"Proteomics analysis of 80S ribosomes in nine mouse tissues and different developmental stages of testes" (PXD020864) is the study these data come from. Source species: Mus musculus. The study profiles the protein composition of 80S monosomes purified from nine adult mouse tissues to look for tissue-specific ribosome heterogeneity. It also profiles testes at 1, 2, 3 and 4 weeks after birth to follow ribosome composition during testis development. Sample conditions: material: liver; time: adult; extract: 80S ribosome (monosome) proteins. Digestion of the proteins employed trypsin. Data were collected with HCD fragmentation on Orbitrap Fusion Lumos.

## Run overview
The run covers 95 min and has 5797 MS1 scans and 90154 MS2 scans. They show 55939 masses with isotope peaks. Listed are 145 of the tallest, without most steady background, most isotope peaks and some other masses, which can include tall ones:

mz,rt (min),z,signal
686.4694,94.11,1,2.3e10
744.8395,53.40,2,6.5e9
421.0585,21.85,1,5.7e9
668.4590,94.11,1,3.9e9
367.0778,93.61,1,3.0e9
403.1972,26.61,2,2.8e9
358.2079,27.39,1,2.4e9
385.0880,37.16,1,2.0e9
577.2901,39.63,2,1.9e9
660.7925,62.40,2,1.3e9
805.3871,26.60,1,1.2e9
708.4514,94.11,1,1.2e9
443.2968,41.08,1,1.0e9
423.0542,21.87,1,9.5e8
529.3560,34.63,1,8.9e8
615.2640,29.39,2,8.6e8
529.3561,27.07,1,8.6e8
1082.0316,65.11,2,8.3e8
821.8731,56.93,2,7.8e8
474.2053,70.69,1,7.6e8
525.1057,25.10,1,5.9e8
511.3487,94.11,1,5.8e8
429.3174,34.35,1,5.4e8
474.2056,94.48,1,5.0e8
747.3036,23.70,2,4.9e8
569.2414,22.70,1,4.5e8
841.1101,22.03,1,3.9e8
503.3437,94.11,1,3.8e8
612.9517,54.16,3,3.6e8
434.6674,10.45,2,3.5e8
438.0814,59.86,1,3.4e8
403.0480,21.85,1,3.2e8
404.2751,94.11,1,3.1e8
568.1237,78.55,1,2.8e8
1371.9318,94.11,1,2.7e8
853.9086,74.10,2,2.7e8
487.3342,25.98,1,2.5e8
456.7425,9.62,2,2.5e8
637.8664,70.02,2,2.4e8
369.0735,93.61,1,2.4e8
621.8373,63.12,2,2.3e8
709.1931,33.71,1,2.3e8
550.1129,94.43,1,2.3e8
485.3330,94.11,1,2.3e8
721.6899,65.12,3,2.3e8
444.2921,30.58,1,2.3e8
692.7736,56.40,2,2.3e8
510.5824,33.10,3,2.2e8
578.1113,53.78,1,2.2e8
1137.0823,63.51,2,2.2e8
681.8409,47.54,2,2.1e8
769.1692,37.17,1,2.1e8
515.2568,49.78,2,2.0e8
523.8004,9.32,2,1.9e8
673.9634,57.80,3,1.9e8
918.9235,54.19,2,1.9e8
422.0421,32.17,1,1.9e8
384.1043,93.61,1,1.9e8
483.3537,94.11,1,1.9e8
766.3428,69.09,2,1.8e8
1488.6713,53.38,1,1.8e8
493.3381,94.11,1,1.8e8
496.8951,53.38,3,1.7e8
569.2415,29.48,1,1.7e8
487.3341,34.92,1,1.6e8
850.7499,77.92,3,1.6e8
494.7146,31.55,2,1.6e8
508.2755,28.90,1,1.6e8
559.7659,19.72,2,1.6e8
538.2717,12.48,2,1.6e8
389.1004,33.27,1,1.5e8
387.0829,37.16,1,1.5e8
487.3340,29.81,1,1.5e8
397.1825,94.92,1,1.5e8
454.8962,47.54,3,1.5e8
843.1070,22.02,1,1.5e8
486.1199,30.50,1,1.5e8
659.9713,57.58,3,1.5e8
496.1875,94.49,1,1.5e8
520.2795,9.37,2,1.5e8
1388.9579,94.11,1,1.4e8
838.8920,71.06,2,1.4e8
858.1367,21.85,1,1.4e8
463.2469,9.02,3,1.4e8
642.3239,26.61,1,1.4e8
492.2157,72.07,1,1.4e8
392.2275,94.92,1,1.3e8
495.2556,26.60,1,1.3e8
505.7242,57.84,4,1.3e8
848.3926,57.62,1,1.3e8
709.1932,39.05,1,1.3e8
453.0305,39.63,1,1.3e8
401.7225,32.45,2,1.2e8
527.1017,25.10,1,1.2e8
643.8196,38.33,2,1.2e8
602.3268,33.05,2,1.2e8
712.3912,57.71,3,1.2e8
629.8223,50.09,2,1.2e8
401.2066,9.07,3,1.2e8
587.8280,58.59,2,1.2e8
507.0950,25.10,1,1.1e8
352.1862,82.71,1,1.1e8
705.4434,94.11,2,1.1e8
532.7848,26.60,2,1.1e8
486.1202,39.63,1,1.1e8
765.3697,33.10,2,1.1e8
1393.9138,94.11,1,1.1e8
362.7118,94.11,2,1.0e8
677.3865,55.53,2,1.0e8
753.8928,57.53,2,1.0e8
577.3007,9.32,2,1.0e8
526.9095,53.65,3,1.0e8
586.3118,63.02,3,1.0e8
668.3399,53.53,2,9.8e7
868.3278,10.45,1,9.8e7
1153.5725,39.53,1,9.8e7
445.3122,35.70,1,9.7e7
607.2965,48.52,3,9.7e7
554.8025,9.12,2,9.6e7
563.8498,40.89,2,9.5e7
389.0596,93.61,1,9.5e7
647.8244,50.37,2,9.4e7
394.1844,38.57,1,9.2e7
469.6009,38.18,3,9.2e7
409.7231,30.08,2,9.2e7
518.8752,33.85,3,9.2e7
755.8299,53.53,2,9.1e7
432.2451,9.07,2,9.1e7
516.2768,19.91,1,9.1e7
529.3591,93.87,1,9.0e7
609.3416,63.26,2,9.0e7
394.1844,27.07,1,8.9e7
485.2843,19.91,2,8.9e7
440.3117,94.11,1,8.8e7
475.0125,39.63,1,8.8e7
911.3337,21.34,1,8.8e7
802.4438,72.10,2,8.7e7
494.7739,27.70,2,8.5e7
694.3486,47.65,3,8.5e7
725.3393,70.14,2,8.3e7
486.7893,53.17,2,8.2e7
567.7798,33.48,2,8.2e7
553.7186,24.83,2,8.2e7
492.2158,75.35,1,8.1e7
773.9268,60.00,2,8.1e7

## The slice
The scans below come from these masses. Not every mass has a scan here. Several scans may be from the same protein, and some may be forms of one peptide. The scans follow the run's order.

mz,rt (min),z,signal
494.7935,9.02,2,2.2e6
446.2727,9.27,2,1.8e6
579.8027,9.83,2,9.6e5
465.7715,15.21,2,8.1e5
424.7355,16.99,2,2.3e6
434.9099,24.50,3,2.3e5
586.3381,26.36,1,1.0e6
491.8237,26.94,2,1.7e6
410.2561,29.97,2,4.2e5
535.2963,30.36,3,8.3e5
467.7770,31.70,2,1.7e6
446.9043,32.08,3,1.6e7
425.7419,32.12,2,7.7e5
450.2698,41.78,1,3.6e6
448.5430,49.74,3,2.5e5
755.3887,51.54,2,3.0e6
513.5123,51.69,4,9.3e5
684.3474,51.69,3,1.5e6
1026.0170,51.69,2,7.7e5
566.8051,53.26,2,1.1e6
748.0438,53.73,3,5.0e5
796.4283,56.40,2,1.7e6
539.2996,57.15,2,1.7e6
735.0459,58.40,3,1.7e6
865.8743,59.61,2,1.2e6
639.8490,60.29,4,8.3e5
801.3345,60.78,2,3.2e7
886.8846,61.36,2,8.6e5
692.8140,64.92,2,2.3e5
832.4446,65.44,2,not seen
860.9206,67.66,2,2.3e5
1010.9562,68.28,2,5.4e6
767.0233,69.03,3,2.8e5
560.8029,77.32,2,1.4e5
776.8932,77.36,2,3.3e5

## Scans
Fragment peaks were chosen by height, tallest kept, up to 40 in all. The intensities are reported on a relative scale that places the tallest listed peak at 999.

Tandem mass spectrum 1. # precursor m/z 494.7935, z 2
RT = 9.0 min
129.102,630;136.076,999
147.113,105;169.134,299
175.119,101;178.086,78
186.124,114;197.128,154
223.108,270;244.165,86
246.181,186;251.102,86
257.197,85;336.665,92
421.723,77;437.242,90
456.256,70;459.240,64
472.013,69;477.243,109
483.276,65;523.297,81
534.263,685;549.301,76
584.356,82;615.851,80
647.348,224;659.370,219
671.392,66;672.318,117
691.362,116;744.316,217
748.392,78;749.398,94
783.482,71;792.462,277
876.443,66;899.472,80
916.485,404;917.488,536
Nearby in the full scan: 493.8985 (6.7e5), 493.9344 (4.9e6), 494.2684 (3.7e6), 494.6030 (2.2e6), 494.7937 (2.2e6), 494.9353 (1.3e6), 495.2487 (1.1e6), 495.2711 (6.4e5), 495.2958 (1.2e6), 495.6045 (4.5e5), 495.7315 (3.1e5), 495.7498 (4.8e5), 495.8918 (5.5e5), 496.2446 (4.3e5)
Annotated peaks: y1-H2O 129.10, immonium Y 136.08, y1 147.11, a2 169.13, b2 197.13, y2 244.17, internal-YEKK 549.30, y6 792.46
Possible identities: {"PVYEKKPK": 0.25}

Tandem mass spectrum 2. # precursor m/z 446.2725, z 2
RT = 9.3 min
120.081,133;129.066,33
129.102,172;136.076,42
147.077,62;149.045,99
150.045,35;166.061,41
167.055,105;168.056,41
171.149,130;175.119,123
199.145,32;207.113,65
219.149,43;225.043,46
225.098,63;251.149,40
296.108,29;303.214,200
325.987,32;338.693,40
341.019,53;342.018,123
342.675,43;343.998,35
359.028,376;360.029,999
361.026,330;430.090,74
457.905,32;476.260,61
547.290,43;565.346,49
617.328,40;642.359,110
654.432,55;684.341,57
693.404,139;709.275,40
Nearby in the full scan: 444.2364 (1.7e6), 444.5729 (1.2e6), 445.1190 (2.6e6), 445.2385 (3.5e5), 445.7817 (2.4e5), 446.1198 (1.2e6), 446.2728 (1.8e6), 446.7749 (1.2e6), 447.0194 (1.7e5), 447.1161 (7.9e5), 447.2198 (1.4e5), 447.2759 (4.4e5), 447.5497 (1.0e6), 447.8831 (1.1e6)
Annotated peaks: y1-H2O 129.10, immonium Y 136.08, a2 171.15, b2 199.15, y2 303.21, y5-NH3(2+) 338.69, y4 565.35, y5 693.40
Possible identities: {"VVQVYRK": 0.90}

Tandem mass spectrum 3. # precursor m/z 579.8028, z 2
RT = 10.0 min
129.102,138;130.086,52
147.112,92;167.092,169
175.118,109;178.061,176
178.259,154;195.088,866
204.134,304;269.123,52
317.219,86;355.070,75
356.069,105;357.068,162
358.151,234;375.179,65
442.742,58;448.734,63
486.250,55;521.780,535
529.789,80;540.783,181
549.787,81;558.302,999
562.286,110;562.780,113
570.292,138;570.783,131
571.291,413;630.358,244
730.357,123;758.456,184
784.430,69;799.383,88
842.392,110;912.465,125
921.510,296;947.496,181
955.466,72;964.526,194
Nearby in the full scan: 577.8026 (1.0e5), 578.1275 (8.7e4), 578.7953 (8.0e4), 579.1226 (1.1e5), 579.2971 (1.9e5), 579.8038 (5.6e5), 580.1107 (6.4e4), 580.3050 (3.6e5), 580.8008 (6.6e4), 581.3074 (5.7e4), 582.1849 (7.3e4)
Annotated peaks: y1-H2O 129.10, y1-NH3 130.09, y1 147.11, a2 167.09, b2 195.09, y2 204.13, y3 317.22, b3 358.15, p-NH3(2+) 571.29, y6 630.36, y7-NH3 784.43, b7 842.39, y8-NH3 947.50, y8 964.53
Possible identities: {"GHYK[Carbamyl]GQQIGK": 0.85}

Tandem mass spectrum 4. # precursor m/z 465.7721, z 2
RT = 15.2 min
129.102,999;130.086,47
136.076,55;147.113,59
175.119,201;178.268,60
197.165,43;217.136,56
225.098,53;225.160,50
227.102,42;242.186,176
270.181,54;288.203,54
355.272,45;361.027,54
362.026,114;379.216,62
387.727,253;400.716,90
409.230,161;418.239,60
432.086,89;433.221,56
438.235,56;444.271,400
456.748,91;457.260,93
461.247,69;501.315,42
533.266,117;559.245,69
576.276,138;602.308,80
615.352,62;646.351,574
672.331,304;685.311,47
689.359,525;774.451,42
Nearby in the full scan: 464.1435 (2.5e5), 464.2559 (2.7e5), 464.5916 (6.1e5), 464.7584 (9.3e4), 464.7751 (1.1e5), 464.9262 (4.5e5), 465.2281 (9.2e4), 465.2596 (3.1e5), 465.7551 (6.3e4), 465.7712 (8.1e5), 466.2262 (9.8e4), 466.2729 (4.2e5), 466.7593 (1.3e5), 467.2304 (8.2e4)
Annotated peaks: y1 175.12, b2-NH3 225.16, b2 242.19, b3 355.27, y6-NH3(2+) 400.72, y6(2+) 409.23, p-NH3(2+) 457.26, y3 461.25, y4-NH3 559.25, y4 576.28, y5-NH3 672.33, y5 689.36
Possible identities: {"LKLDK[Carbamyl]DR": 0.85}

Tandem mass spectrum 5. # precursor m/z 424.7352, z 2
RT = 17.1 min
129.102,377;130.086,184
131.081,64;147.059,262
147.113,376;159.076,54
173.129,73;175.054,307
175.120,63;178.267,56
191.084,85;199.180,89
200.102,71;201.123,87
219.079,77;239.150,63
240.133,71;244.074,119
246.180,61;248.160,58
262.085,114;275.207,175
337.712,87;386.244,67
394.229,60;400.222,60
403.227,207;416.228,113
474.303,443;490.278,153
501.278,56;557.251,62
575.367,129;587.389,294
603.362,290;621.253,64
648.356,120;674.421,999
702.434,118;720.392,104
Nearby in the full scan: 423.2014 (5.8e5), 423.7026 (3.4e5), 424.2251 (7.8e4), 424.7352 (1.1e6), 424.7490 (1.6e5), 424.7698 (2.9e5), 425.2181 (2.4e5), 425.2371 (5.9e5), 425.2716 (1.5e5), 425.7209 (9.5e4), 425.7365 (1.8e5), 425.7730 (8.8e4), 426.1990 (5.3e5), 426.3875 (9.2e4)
Annotated peaks: y1-H2O 129.10, y1-NH3 130.09, a1 147.06, y1 147.11, internal-SL-CO 173.13, b1 175.05, internal-AQ 200.10, internal-SL 201.12, b2-H2O 244.07, b2 262.09, y2 275.21, y6(2+) 337.71, y3-NH3 386.24, internal-SLAQ 400.22, y4 474.30, y5 587.39, y6 674.42
Possible identities: {"[Carbamyl]-MSLAQKK": 0.90}

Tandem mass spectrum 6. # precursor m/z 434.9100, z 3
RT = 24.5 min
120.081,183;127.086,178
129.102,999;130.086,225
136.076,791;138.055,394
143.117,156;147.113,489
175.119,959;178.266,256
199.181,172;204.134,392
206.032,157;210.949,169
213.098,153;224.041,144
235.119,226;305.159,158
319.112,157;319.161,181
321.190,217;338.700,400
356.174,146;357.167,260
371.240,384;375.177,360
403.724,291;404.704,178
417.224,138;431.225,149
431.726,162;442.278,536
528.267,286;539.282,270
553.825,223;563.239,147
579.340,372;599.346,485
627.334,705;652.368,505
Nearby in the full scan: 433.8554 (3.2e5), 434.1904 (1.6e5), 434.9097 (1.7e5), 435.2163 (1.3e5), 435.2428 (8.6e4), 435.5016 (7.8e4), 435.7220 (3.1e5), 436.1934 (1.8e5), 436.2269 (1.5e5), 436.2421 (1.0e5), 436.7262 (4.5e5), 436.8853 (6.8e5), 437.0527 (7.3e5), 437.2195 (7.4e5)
Annotated peaks: y1 175.12, y6(2+) 338.70, y3 371.24, b8(2+) 431.23, b8(2+) iso1 431.73, y4 442.28, b5 528.27, y5 579.34, b6 627.33
Possible identities: {"GRWAGVPHAPVR": 0.99}

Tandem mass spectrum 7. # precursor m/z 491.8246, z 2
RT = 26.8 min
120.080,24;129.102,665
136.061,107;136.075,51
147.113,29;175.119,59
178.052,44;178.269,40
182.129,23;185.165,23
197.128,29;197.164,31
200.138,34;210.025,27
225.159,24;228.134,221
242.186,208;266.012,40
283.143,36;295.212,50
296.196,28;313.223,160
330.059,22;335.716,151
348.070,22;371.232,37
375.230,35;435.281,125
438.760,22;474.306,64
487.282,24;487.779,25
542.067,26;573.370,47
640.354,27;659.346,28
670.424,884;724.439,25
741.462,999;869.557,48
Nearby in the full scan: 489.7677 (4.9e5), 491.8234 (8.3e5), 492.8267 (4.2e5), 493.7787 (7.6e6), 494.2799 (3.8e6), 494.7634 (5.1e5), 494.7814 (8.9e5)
Annotated peaks: y1 175.12, b4-NH3(2+) 197.13, internal-KA 200.14, b2-NH3 225.16, b2 242.19, b3-H2O 295.21, b3-NH3 296.20, b3 313.22, y6(2+) 335.72, y7(2+) 371.23, y8(2+) 435.28, y4 474.31, y5 573.37, y6 670.42, y7-NH3 724.44, y7 741.46, y8 869.56
Possible identities: {"IKAPVVLSR": 0.99}

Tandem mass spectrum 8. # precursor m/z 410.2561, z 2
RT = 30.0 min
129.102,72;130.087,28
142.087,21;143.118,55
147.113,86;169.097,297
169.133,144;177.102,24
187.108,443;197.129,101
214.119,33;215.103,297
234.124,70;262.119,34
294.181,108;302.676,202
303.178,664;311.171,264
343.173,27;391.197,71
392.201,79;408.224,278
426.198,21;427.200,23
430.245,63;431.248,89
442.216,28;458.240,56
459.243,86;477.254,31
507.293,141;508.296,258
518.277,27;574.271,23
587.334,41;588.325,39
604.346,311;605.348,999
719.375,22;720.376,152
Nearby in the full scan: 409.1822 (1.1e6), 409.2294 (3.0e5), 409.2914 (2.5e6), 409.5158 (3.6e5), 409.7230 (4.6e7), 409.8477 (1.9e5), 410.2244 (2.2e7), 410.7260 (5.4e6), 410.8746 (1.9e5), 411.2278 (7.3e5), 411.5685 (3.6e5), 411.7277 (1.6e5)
Annotated peaks: -
Possible identities: no reliable match

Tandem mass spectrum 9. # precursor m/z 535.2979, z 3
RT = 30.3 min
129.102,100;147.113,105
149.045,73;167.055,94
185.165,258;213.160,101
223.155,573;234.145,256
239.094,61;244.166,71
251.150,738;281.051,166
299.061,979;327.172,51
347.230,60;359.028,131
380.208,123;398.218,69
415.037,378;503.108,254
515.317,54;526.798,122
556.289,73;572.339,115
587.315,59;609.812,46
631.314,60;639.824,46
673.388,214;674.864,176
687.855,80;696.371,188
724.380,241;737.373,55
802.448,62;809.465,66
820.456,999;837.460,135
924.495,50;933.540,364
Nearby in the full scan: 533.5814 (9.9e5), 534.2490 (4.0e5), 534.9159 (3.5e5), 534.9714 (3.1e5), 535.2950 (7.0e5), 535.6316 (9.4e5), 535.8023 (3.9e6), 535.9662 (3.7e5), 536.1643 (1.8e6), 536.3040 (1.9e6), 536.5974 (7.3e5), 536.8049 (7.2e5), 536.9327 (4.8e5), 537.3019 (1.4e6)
Annotated peaks: y1-H2O 129.10, y1 147.11, a2 185.17, b2 213.16, y2 244.17, y10-NH3(2+) 631.31, y10(2+) 639.82, y11-NH3(2+) 687.86, y11(2+) 696.37, p(2+) 802.45
Possible identities: {"LVIQDKNK[Carbamyl]YNTPK": 0.20, "LVIQDK[Carbamyl]NKYNTPK": 0.15}
These differ only in where the modification sits.

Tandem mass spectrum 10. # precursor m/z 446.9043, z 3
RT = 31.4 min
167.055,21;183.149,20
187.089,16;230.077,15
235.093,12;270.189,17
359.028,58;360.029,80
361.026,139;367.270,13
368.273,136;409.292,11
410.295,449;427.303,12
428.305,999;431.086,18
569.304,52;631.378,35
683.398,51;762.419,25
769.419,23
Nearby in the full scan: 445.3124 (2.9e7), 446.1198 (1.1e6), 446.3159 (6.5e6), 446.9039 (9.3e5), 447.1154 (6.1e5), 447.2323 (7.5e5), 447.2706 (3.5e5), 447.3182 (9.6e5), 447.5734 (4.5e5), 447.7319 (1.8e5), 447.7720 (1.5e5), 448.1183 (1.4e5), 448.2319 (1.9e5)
Annotated peaks: y5 569.30, y7 769.42
Possible identities: {"GAVDGGLSIPHSTK": 0.60}

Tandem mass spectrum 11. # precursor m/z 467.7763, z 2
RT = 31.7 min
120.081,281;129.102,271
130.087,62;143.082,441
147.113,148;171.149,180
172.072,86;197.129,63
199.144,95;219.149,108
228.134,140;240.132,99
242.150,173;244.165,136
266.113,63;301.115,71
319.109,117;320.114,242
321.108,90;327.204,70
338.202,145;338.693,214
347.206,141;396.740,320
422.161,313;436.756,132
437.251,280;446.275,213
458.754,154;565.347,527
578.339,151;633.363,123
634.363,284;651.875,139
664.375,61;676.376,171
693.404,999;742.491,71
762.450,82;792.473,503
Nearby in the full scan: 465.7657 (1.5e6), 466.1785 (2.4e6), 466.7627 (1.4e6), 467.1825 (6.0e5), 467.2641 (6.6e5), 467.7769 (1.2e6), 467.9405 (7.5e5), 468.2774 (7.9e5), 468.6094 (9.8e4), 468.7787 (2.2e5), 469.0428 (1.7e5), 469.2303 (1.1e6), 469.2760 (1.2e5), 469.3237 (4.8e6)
Compared with scan 2, the neutral mass is about 43.01 Da heavier. The peaks in common include that scan's y4 and y5. Moved by the same mass: that scan's b2 to 242.15.
Annotated peaks: y1-H2O 129.10, y1-NH3 130.09, b1 143.08, y1 147.11, internal-VQ 228.13, b2 242.15, internal-VQV 327.20, y5-NH3(2+) 338.69, y5(2+) 347.21, y6(2+) 396.74, y4 565.35, y5-NH3 676.38, y5 693.40, y6 792.47
Possible identities: {"[Carbamyl]-VVQVYRK": 0.80}

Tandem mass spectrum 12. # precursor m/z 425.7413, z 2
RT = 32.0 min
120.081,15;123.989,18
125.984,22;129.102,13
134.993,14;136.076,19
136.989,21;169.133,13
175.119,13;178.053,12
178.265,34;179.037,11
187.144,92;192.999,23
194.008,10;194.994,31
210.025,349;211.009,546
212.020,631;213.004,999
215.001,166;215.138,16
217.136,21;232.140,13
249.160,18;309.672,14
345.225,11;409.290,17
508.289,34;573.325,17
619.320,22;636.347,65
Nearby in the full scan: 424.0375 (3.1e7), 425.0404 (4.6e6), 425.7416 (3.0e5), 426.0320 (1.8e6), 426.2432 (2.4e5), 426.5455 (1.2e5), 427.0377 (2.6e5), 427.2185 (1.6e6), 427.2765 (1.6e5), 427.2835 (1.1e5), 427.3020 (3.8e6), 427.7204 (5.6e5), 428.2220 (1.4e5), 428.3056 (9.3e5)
Annotated peaks: immonium Y 136.08, y1 175.12, a2 187.14, b2 215.14, y2 232.14, y3 345.23, y4 508.29, y5-NH3 619.32, y5 636.35
Possible identities: {"TLQYLGR": 0.90}

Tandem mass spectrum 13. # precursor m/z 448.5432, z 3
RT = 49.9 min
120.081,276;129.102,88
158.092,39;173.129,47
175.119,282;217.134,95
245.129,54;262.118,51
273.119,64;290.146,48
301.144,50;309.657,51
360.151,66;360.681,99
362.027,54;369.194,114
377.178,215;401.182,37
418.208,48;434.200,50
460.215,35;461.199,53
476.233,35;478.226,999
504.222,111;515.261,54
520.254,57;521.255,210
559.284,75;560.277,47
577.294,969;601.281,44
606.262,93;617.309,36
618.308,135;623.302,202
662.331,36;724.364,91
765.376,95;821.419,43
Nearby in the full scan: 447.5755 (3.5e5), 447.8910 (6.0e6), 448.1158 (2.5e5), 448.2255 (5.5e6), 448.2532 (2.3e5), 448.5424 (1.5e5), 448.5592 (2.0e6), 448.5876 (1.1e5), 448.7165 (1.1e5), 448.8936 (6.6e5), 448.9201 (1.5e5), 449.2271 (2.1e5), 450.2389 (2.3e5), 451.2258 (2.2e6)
Annotated peaks: immonium F 120.08, y1-NH3 158.09, y1 175.12, internal-PF-CO 217.13, internal-PF 245.13, internal-FN 262.12, y2-NH3 273.12, y2 290.15, y3-NH3 360.15, y3 377.18, y4-H2O 460.22, y4-NH3 461.20, y4 478.23, y5-H2O 559.28, y5 577.29, y6 724.36, y7 821.42
Possible identities: {"MEFNPFVTSDR with an M+1 precursor": 0.99}

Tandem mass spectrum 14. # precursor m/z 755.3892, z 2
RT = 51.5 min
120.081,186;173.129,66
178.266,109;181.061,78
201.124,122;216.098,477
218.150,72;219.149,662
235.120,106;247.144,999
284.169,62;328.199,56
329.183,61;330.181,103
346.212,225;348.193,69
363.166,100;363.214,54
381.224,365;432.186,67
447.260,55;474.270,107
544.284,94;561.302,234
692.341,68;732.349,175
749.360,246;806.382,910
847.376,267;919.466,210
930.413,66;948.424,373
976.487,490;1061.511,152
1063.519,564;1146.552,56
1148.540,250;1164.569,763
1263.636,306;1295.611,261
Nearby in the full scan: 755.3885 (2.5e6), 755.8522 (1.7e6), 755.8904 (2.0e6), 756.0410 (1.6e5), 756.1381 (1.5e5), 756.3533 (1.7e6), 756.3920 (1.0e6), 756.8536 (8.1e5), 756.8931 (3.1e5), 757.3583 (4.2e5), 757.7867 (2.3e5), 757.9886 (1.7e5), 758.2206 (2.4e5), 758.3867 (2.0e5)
Annotated peaks: immonium F 120.08, y2-NH3 201.12, internal-SGA 216.10, y2 218.15, a2 219.15, b2 247.14, b3-H2O 328.20, y3-NH3 329.18, internal-FVT-H2O 330.18, b3 346.21, internal-FVT 348.19, b4 447.26, y5 474.27, y6 561.30, y7 692.34, y8 749.36, y9 806.38, y10 919.47, y11 976.49, y12 1063.52, b13-H2O 1146.55, b13 1164.57, y14 1263.64
Possible identities: {"VFVTSGLGGMSGAQAK": 0.99}

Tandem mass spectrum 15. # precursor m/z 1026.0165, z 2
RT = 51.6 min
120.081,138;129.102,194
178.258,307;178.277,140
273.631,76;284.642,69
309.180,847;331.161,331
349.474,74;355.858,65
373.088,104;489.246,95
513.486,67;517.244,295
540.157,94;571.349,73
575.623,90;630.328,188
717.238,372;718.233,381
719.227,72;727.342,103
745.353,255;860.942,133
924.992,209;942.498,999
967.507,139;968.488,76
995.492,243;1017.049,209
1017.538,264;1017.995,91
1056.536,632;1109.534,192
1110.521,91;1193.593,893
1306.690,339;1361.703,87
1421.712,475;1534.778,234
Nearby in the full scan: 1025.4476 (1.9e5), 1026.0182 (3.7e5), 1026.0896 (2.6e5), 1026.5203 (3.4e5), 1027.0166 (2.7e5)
Annotated peaks: b3 331.16, a4 489.25, b4 517.24, b5 630.33, b6-H2O 727.34, b6 745.35, y15(2+) 860.94, y16(2+) 924.99, y9 942.50, b8 995.49, y10 1056.54, b9 1109.53, y11 1193.59, y12 1306.69, y13 1421.71, y14 1534.78
Possible identities: {"SDKWIDIHNPATNEVVGR": 0.90}

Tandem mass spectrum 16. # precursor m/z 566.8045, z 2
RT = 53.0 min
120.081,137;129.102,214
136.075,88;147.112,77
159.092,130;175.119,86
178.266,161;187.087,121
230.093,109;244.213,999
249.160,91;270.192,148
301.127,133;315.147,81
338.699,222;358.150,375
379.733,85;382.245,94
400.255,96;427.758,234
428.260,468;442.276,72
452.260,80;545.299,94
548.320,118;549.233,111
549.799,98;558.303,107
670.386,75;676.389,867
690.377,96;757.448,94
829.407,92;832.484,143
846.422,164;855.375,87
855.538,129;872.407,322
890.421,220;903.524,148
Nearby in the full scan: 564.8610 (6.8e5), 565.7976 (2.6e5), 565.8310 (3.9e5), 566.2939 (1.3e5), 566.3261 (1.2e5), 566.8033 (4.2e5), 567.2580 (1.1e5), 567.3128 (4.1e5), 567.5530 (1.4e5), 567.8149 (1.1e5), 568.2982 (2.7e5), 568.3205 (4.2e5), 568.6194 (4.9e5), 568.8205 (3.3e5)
Relative to scan 6, this peptide measures about 170.11 Da lighter. Shared peaks include that scan's y1, y4 and y6(2+). Shifted by that mass: scan 6's b5 to 358.15 (b3 here).
Annotated peaks: immonium W 159.09, y1 175.12, b1 230.09, b2 301.13, y6(2+) 338.70, b3 358.15, y4 442.28, y9(2+) 452.26, y6 676.39, y8 832.48, y9 903.52
Possible identities: {"[Carbamyl]-WAGVPHAPVR": 0.90}

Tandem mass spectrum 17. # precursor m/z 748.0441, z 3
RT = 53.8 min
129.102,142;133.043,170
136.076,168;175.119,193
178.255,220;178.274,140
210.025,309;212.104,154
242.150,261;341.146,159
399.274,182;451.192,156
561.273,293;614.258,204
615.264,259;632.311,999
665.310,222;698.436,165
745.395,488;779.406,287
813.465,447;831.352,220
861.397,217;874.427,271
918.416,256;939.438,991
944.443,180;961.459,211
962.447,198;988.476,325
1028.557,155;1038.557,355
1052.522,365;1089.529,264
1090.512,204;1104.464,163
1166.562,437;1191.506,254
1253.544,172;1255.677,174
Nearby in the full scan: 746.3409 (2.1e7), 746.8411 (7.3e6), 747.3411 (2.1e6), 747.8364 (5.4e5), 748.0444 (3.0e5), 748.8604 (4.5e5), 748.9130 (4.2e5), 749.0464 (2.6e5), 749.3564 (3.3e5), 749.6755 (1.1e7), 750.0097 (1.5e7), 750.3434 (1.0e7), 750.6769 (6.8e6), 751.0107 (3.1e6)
Annotated peaks: y1 175.12, internal-PNE 341.15, b3 399.27, y5 561.27, y6 632.31, b5 698.44, y7 745.40, b6 813.47, y8 874.43, y9 988.48, y10 1089.53
Possible identities: {"KK[Carbamyl]VWLDPNETNEIANANSR": 0.60, "K[Carbamyl]KVWLDPNETNEIANANSR": 0.15, "[Carbamyl]-KKVWLDPNETNEIANANSR": 0.10}
These differ only in where the modification sits.

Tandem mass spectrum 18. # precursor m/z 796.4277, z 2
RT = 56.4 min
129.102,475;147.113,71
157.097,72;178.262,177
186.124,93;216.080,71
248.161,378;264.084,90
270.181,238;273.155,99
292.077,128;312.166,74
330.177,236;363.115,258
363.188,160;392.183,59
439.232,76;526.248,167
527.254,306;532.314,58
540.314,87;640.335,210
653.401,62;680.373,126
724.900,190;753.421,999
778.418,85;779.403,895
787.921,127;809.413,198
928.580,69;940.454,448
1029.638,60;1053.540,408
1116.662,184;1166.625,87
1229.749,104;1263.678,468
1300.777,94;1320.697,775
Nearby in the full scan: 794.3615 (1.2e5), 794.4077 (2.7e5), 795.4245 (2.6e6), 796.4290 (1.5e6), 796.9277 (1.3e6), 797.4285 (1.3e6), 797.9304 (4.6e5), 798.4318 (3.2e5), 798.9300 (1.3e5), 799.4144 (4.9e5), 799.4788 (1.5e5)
Annotated peaks: y1-H2O 129.10, y1 147.11, a2 264.08, b2 292.08, b3 363.12, y5 532.31, p-NH3(2+) 787.92, y9 928.58, y10 1029.64, y11 1116.66, y12 1229.75, y13 1300.78
Possible identities: {"C[Carbamidomethyl]MALSTAILVGEAKK": 0.90}
Likely interfering peptide: SGKGPILMELQTYR [z=2] - b3 273.16, b4 330.18, y3 439.23, b6 540.31, b7 653.40, y5 680.37, y6 809.41, y7 940.45, y8 1053.54, y9 1166.63, y10 1263.68, y11 1320.70

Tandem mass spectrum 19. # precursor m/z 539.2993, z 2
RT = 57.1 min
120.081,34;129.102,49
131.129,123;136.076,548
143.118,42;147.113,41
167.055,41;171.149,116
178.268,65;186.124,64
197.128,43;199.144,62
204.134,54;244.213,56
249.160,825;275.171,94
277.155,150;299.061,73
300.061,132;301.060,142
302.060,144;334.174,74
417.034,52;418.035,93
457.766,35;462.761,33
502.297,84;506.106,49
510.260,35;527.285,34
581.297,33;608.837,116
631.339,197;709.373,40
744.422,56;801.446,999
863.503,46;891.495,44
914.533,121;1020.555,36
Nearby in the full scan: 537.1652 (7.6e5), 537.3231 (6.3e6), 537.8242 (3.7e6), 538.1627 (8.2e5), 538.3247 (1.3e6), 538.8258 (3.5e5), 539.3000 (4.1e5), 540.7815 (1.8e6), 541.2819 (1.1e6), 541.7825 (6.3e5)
Annotated peaks: y1-H2O 129.10, immonium Y 136.08, y1 147.11, y2-H2O 186.12, y2 204.13, a2 249.16, y3 275.17, b2 277.16, b3 334.17, y9(2+) 457.77, y5 502.30, y6 631.34, y7 744.42, y8 801.45, y9 914.53
Possible identities: {"YLGIENLAGK": 0.99}

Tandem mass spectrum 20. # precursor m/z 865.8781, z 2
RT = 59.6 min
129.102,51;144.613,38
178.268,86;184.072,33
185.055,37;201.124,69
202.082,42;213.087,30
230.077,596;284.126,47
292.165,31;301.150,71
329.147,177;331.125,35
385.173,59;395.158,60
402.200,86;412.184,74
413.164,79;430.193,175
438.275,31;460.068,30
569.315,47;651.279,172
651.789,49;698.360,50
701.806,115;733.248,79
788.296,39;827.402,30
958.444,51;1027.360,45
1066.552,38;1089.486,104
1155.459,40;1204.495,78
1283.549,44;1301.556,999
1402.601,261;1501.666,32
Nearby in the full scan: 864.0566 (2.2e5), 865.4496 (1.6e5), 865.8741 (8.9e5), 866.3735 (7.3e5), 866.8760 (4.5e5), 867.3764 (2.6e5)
Annotated peaks: y1-H2O 129.10, internal-VT 201.12, a2 202.08, internal-PD 213.09, b2 230.08, internal-YK 292.17, a3 301.15, b3 329.15, a4 402.20, b4-H2O 412.18, b4-NH3 413.16, b4 430.19, y3 438.28, y4 569.32, y10(2+) 651.28, y5 698.36, y11(2+) 701.81, internal-PDMMEE 733.25, y6 827.40, y7 958.44, y8 1089.49, y9 1204.50, y10-H2O 1283.55, y10 1301.56, y11 1402.60, y12 1501.67
Possible identities: {"NN[Deamidated]VTPDMMEEMYKK": 0.75, "N[Deamidated]NVTPDMMEEMYKK": 0.20}
These differ only in where the modification sits.

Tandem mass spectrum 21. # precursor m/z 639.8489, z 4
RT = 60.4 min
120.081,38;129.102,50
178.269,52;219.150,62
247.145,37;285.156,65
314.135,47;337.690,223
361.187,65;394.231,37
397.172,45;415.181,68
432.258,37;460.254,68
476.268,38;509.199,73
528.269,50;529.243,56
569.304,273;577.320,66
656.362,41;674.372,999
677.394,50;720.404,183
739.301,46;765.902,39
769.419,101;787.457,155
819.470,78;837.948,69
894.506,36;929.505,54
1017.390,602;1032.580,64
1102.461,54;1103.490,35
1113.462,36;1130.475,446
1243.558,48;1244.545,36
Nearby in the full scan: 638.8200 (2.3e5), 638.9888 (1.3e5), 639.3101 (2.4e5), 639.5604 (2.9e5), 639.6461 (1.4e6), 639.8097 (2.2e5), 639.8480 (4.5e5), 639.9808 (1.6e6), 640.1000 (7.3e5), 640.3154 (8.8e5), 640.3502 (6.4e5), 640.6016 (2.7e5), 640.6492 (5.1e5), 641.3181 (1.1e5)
Annotated peaks: immonium F 120.08, y1-H2O 129.10, y5(2+) 285.16, y5 569.30, y7 769.42, b18(2+) 837.95, b20-NH3(2+) 929.51, y21-H2O(2+) 1032.58
Possible identities: {"TTTGNKVFGALKGAVDGGLSIPHSTK": 0.60}

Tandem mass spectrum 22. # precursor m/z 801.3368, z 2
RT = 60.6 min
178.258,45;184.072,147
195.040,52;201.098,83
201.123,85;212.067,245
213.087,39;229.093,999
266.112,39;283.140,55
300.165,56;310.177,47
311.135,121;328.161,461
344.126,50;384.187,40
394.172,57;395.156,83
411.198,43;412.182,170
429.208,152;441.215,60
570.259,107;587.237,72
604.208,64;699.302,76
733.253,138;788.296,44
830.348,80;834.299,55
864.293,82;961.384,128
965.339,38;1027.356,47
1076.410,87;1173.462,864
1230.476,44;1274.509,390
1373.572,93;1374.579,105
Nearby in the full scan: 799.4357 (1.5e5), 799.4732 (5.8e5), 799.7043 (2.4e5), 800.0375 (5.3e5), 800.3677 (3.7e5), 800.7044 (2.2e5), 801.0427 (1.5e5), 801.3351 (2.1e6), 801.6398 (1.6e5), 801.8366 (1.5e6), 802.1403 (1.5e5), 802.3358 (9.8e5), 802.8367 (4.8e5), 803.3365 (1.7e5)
Annotated peaks: a2 201.10, internal-VT 201.12, b2-NH3 212.07, internal-PD 213.09, b2 229.09, a3 300.17, y2 310.18, b3-NH3 311.14, b3 328.16, internal-PDM 344.13, b4-H2O 411.20, b4-NH3 412.18, b4 429.21, y3 441.22, y4 570.26, y9(2+) 587.24, internal-PDMME 604.21, y5 699.30, internal-PDMMEE 733.25, y6 830.35, y7 961.38, y8 1076.41, y9 1173.46, y10 1274.51, y11 1373.57, y11 iso1 1374.58
Possible identities: {"NNVTPDMMEEMYK": 0.99}

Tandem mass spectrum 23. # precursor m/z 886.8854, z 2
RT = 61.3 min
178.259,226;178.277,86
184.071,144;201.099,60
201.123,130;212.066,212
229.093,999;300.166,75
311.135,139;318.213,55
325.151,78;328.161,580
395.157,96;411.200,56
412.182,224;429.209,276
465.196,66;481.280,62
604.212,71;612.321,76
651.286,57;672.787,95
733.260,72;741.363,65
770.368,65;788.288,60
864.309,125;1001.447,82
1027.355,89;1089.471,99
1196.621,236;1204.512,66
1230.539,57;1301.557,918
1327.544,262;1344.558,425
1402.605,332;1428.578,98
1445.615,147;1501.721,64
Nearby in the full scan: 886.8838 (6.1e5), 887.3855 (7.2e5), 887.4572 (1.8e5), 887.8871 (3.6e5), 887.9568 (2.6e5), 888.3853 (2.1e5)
Relative to scan 22, this peptide measures about 171.10 Da heavier. The peaks in common include that scan's b2, b3 and b4. Moved by the same mass: that scan's y2 to 481.28 (y3 here), y3 to 612.32 (y4 here), y4 to 741.36 (y5 here), y6 to 1001.45 (y7 here), y9 to 1344.56 (y10 here).
Annotated peaks: a2 201.10, internal-VT 201.12, b2-NH3 212.07, b2 229.09, a3 300.17, b3-NH3 311.14, y2 318.21, b3 328.16, b4-H2O 411.20, b4-NH3 412.18, b4 429.21, y3 481.28, internal-PDMME 604.21, y4 612.32, y10(2+) 672.79, y5 741.36, y7 1001.45, y10-NH3 1327.54, y10 1344.56, y11-NH3 1428.58, y11 1445.62
Possible identities: {"NNVTPDMMEEMYK[Carbamyl]K": 0.85}

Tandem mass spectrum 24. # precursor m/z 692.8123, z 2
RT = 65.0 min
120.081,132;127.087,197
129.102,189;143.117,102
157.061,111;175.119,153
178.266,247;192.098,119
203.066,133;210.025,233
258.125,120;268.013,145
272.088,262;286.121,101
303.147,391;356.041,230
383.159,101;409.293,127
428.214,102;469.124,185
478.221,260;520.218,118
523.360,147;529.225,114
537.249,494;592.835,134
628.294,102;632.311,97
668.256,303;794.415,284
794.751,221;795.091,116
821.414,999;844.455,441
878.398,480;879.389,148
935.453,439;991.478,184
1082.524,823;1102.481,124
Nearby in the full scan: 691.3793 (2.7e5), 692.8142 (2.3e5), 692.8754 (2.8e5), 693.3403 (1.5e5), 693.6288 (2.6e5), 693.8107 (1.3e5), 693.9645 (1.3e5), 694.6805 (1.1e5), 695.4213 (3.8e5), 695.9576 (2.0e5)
Annotated peaks: immonium F 120.08, y1 175.12, y4 478.22, y7 821.41, y8 935.45, y9 1082.52
Possible identities: {"[Acetyl]-MEFNPFVTSDR": 0.99}

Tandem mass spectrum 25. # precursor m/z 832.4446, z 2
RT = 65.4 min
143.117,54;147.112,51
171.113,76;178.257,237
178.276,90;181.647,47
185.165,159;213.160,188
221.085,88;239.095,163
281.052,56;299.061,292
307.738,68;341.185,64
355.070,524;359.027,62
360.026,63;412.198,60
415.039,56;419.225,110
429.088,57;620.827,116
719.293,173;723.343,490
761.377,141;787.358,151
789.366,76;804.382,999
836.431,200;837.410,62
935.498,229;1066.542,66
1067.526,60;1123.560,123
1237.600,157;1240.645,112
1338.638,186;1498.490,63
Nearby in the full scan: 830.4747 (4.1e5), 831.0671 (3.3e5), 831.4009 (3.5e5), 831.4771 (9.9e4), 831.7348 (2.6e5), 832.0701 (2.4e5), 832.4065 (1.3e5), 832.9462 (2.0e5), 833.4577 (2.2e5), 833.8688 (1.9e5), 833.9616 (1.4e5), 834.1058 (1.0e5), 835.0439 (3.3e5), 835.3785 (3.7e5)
Annotated peaks: a2 185.17, b2 213.16, y6 723.34, y7 836.43, y8 935.50, y9 1066.54, y10 1123.56, y11 1237.60, y12 1338.64
Possible identities: {"LVITNGMVIPNYSSR": 0.99}

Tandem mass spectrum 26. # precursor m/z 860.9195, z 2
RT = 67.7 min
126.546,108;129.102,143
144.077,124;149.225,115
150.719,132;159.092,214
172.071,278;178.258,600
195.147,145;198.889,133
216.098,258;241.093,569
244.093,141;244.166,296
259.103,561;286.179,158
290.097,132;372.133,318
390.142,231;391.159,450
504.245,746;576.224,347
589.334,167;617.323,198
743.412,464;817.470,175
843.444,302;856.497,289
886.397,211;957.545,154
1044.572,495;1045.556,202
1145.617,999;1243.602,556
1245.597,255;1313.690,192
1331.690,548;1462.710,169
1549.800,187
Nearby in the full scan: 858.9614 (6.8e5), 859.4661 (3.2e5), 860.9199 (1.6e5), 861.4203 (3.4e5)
Annotated peaks: y1-H2O 129.10, a1 144.08, immonium W 159.09, b1 172.07, b2-H2O 241.09, b2 259.10, b3-H2O 372.13, b3 390.14, b4 576.22, y7 743.41, y8 856.50, y9 957.55, y10 1044.57, y11 1145.62, y12-H2O 1313.69, y12 1331.69, y13 1462.71
Possible identities: {"[Carbamyl]-QSMWTSTISSHLATK": 0.90}

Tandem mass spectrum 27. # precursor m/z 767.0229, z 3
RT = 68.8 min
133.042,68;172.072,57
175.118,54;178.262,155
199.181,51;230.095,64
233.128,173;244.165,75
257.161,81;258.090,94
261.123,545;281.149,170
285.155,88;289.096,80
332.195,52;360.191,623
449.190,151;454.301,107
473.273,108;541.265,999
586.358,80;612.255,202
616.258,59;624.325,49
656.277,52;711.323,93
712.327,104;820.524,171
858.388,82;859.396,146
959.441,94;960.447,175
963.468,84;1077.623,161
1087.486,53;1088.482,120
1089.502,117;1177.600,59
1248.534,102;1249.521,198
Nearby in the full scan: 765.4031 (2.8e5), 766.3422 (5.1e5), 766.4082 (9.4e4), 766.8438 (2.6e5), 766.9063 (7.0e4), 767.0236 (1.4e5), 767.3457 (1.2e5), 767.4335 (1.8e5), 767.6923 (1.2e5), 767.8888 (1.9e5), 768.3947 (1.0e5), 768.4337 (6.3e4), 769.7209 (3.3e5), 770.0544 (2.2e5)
Annotated peaks: immonium C(cam) 133.04, y2 244.17, y4 454.30, y8 820.52, y10 1077.62
Possible identities: {"EC[Carbamidomethyl]MC[Carbamidomethyl]EVEGQVPC[Carbamidomethyl]PGLVPLPK": 0.60}

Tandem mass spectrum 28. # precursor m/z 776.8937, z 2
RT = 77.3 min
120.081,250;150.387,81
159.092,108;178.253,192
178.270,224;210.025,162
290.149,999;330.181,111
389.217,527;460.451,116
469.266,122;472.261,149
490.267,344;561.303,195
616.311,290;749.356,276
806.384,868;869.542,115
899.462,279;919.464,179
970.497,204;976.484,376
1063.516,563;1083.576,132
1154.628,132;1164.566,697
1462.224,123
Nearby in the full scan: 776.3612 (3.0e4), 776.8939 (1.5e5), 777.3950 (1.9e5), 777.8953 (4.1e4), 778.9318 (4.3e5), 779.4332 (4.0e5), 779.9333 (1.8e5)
Compared with scan 14, this peptide measures about 43.01 Da heavier. The peaks in common include that scan's y6, y8, y9, y10, y11 and y12. Moved by the same mass: scan 14's b2 to 290.15, b3 to 389.22, b4 to 490.27.
Annotated peaks: immonium F 120.08, b2 290.15, b3 389.22, b4 490.27, y6 561.30, b6-H2O 616.31, y8 749.36, y9 806.38, y10 919.46, y11 976.48, y12 1063.52, y13 1164.57
Possible identities: {"[Carbamyl]-VFVTSGLGGMSGAQAK": 0.90}

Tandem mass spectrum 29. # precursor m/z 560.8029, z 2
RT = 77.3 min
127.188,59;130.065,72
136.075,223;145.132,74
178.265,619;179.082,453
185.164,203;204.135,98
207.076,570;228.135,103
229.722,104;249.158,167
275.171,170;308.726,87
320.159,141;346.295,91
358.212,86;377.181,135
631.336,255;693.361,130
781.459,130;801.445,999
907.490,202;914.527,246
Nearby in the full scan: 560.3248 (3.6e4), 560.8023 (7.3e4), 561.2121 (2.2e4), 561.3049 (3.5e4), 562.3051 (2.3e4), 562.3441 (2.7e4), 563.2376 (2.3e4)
Compared with scan 19, the neutral mass is about 43.01 Da heavier. The peaks in common include that scan's y2, y3, y6, y8 and y9. Moved by the same mass: that scan's b2 to 320.16, b3 to 377.18.
Annotated peaks: immonium Y 136.08, a1 179.08, y2 204.14, b1 207.08, internal-NL 228.14, y3 275.17, b2 320.16, b3 377.18, y6 631.34, y8 801.45, y9 914.53
Possible identities: {"[Carbamyl]-YLGIENLAGK": 0.90}

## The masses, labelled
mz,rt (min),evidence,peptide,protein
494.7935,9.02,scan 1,PVYEKKPK (only a guess),"Rpl5, if the peptide is right"
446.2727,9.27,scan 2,VVQVYRK,Rpl26 (or a close relative)
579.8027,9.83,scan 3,GHYK[Carbamyl]GQQIGK,Rpl26
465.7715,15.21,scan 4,LKLDK[Carbamyl]DR,Rpl26
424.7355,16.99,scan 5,[Carbamyl]-MSLAQKK,Rpl5
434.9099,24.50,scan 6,GRWAGVPHAPVR,Uroc1
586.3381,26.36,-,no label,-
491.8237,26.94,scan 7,IKAPVVLSR,Uroc1
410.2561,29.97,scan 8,no label,-
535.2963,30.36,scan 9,LVIQDKNK[Carbamyl]YNTPK (only a guess),"Rpl5, if the peptide is right"
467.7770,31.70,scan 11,[Carbamyl]-VVQVYRK (uncertain),"Rpl26 (or a close relative), if the peptide is right"
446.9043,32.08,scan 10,GAVDGGLSIPHSTK (uncertain),"Rpl5, if the peptide is right"
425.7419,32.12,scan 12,TLQYLGR,Mrps25
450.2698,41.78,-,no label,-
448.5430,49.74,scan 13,MEFNPFVTSDR with an M+1 precursor,a variant or close relative of Rpl26
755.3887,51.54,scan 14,VFVTSGLGGMSGAQAK,Uroc1
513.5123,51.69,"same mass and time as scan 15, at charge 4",SDKWIDIHNPATNEVVGR,Aldh6a1
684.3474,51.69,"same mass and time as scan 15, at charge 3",SDKWIDIHNPATNEVVGR,Aldh6a1
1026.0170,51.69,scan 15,SDKWIDIHNPATNEVVGR,Aldh6a1
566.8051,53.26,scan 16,[Carbamyl]-WAGVPHAPVR,Uroc1
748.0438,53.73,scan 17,KK[Carbamyl]VWLDPNETNEIANANSR (site uncertain),Rpl19
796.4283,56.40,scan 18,C[Carbamidomethyl]MALSTAILVGEAKK,Aldh6a1
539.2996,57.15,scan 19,YLGIENLAGK,Uroc1
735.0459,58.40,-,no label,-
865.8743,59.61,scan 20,NN[Deamidated]VTPDMMEEMYKK (site uncertain),Rpl5
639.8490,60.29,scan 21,TTTGNKVFGALKGAVDGGLSIPHSTK (uncertain),"Rpl5, if the peptide is right"
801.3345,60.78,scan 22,NNVTPDMMEEMYK,Rpl5
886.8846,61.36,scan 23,NNVTPDMMEEMYK[Carbamyl]K,Rpl5
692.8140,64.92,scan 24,[Acetyl]-MEFNPFVTSDR,a variant or close relative of Rpl26
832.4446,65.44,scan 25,LVITNGMVIPNYSSR,Uroc1
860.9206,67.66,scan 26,[Carbamyl]-QSMWTSTISSHLATK,Qdpr
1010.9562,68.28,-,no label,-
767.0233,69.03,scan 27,EC[Carbamidomethyl]MC[Carbamidomethyl]EVEGQVPC[Carbamidomethyl]PGLVPLPK (uncertain),"Mrps25, if the peptide is right"
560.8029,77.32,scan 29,[Carbamyl]-YLGIENLAGK,Uroc1
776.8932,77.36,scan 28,[Carbamyl]-VFVTSGLGGMSGAQAK,Uroc1

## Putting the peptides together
- Scans 2, 3, 4, 13 and 24: 4 peptides of Large ribosomal subunit protein uL24 (Rpl26, P61255) or of its close relatives. Scan 11 may belong here too.
- Scans 5, 20, 22 and 23: 3 peptides of Large ribosomal subunit protein uL18 (Rpl5, P47962). These scans cover residues 229-242 and 271-277 of its 297 residues. Scans 1, 9, 10 and 21 may belong here too.
- Scans 6, 7, 14, 16, 19, 25, 28 and 29: 6 peptides of Urocanate hydratase (Uroc1, Q8VC12). These scans cover residues 21-32, 174-188, 233-258 and 535-543 of its 676 residues.
- Scans 15 and 18: 2 peptides of Methylmalonate-semialdehyde/malonate-semialdehyde dehydrogenase [acylating], mitochondrial (Aldh6a1, Q9EQ20). These scans cover residues 53-70 and 317-331 of its 535 residues.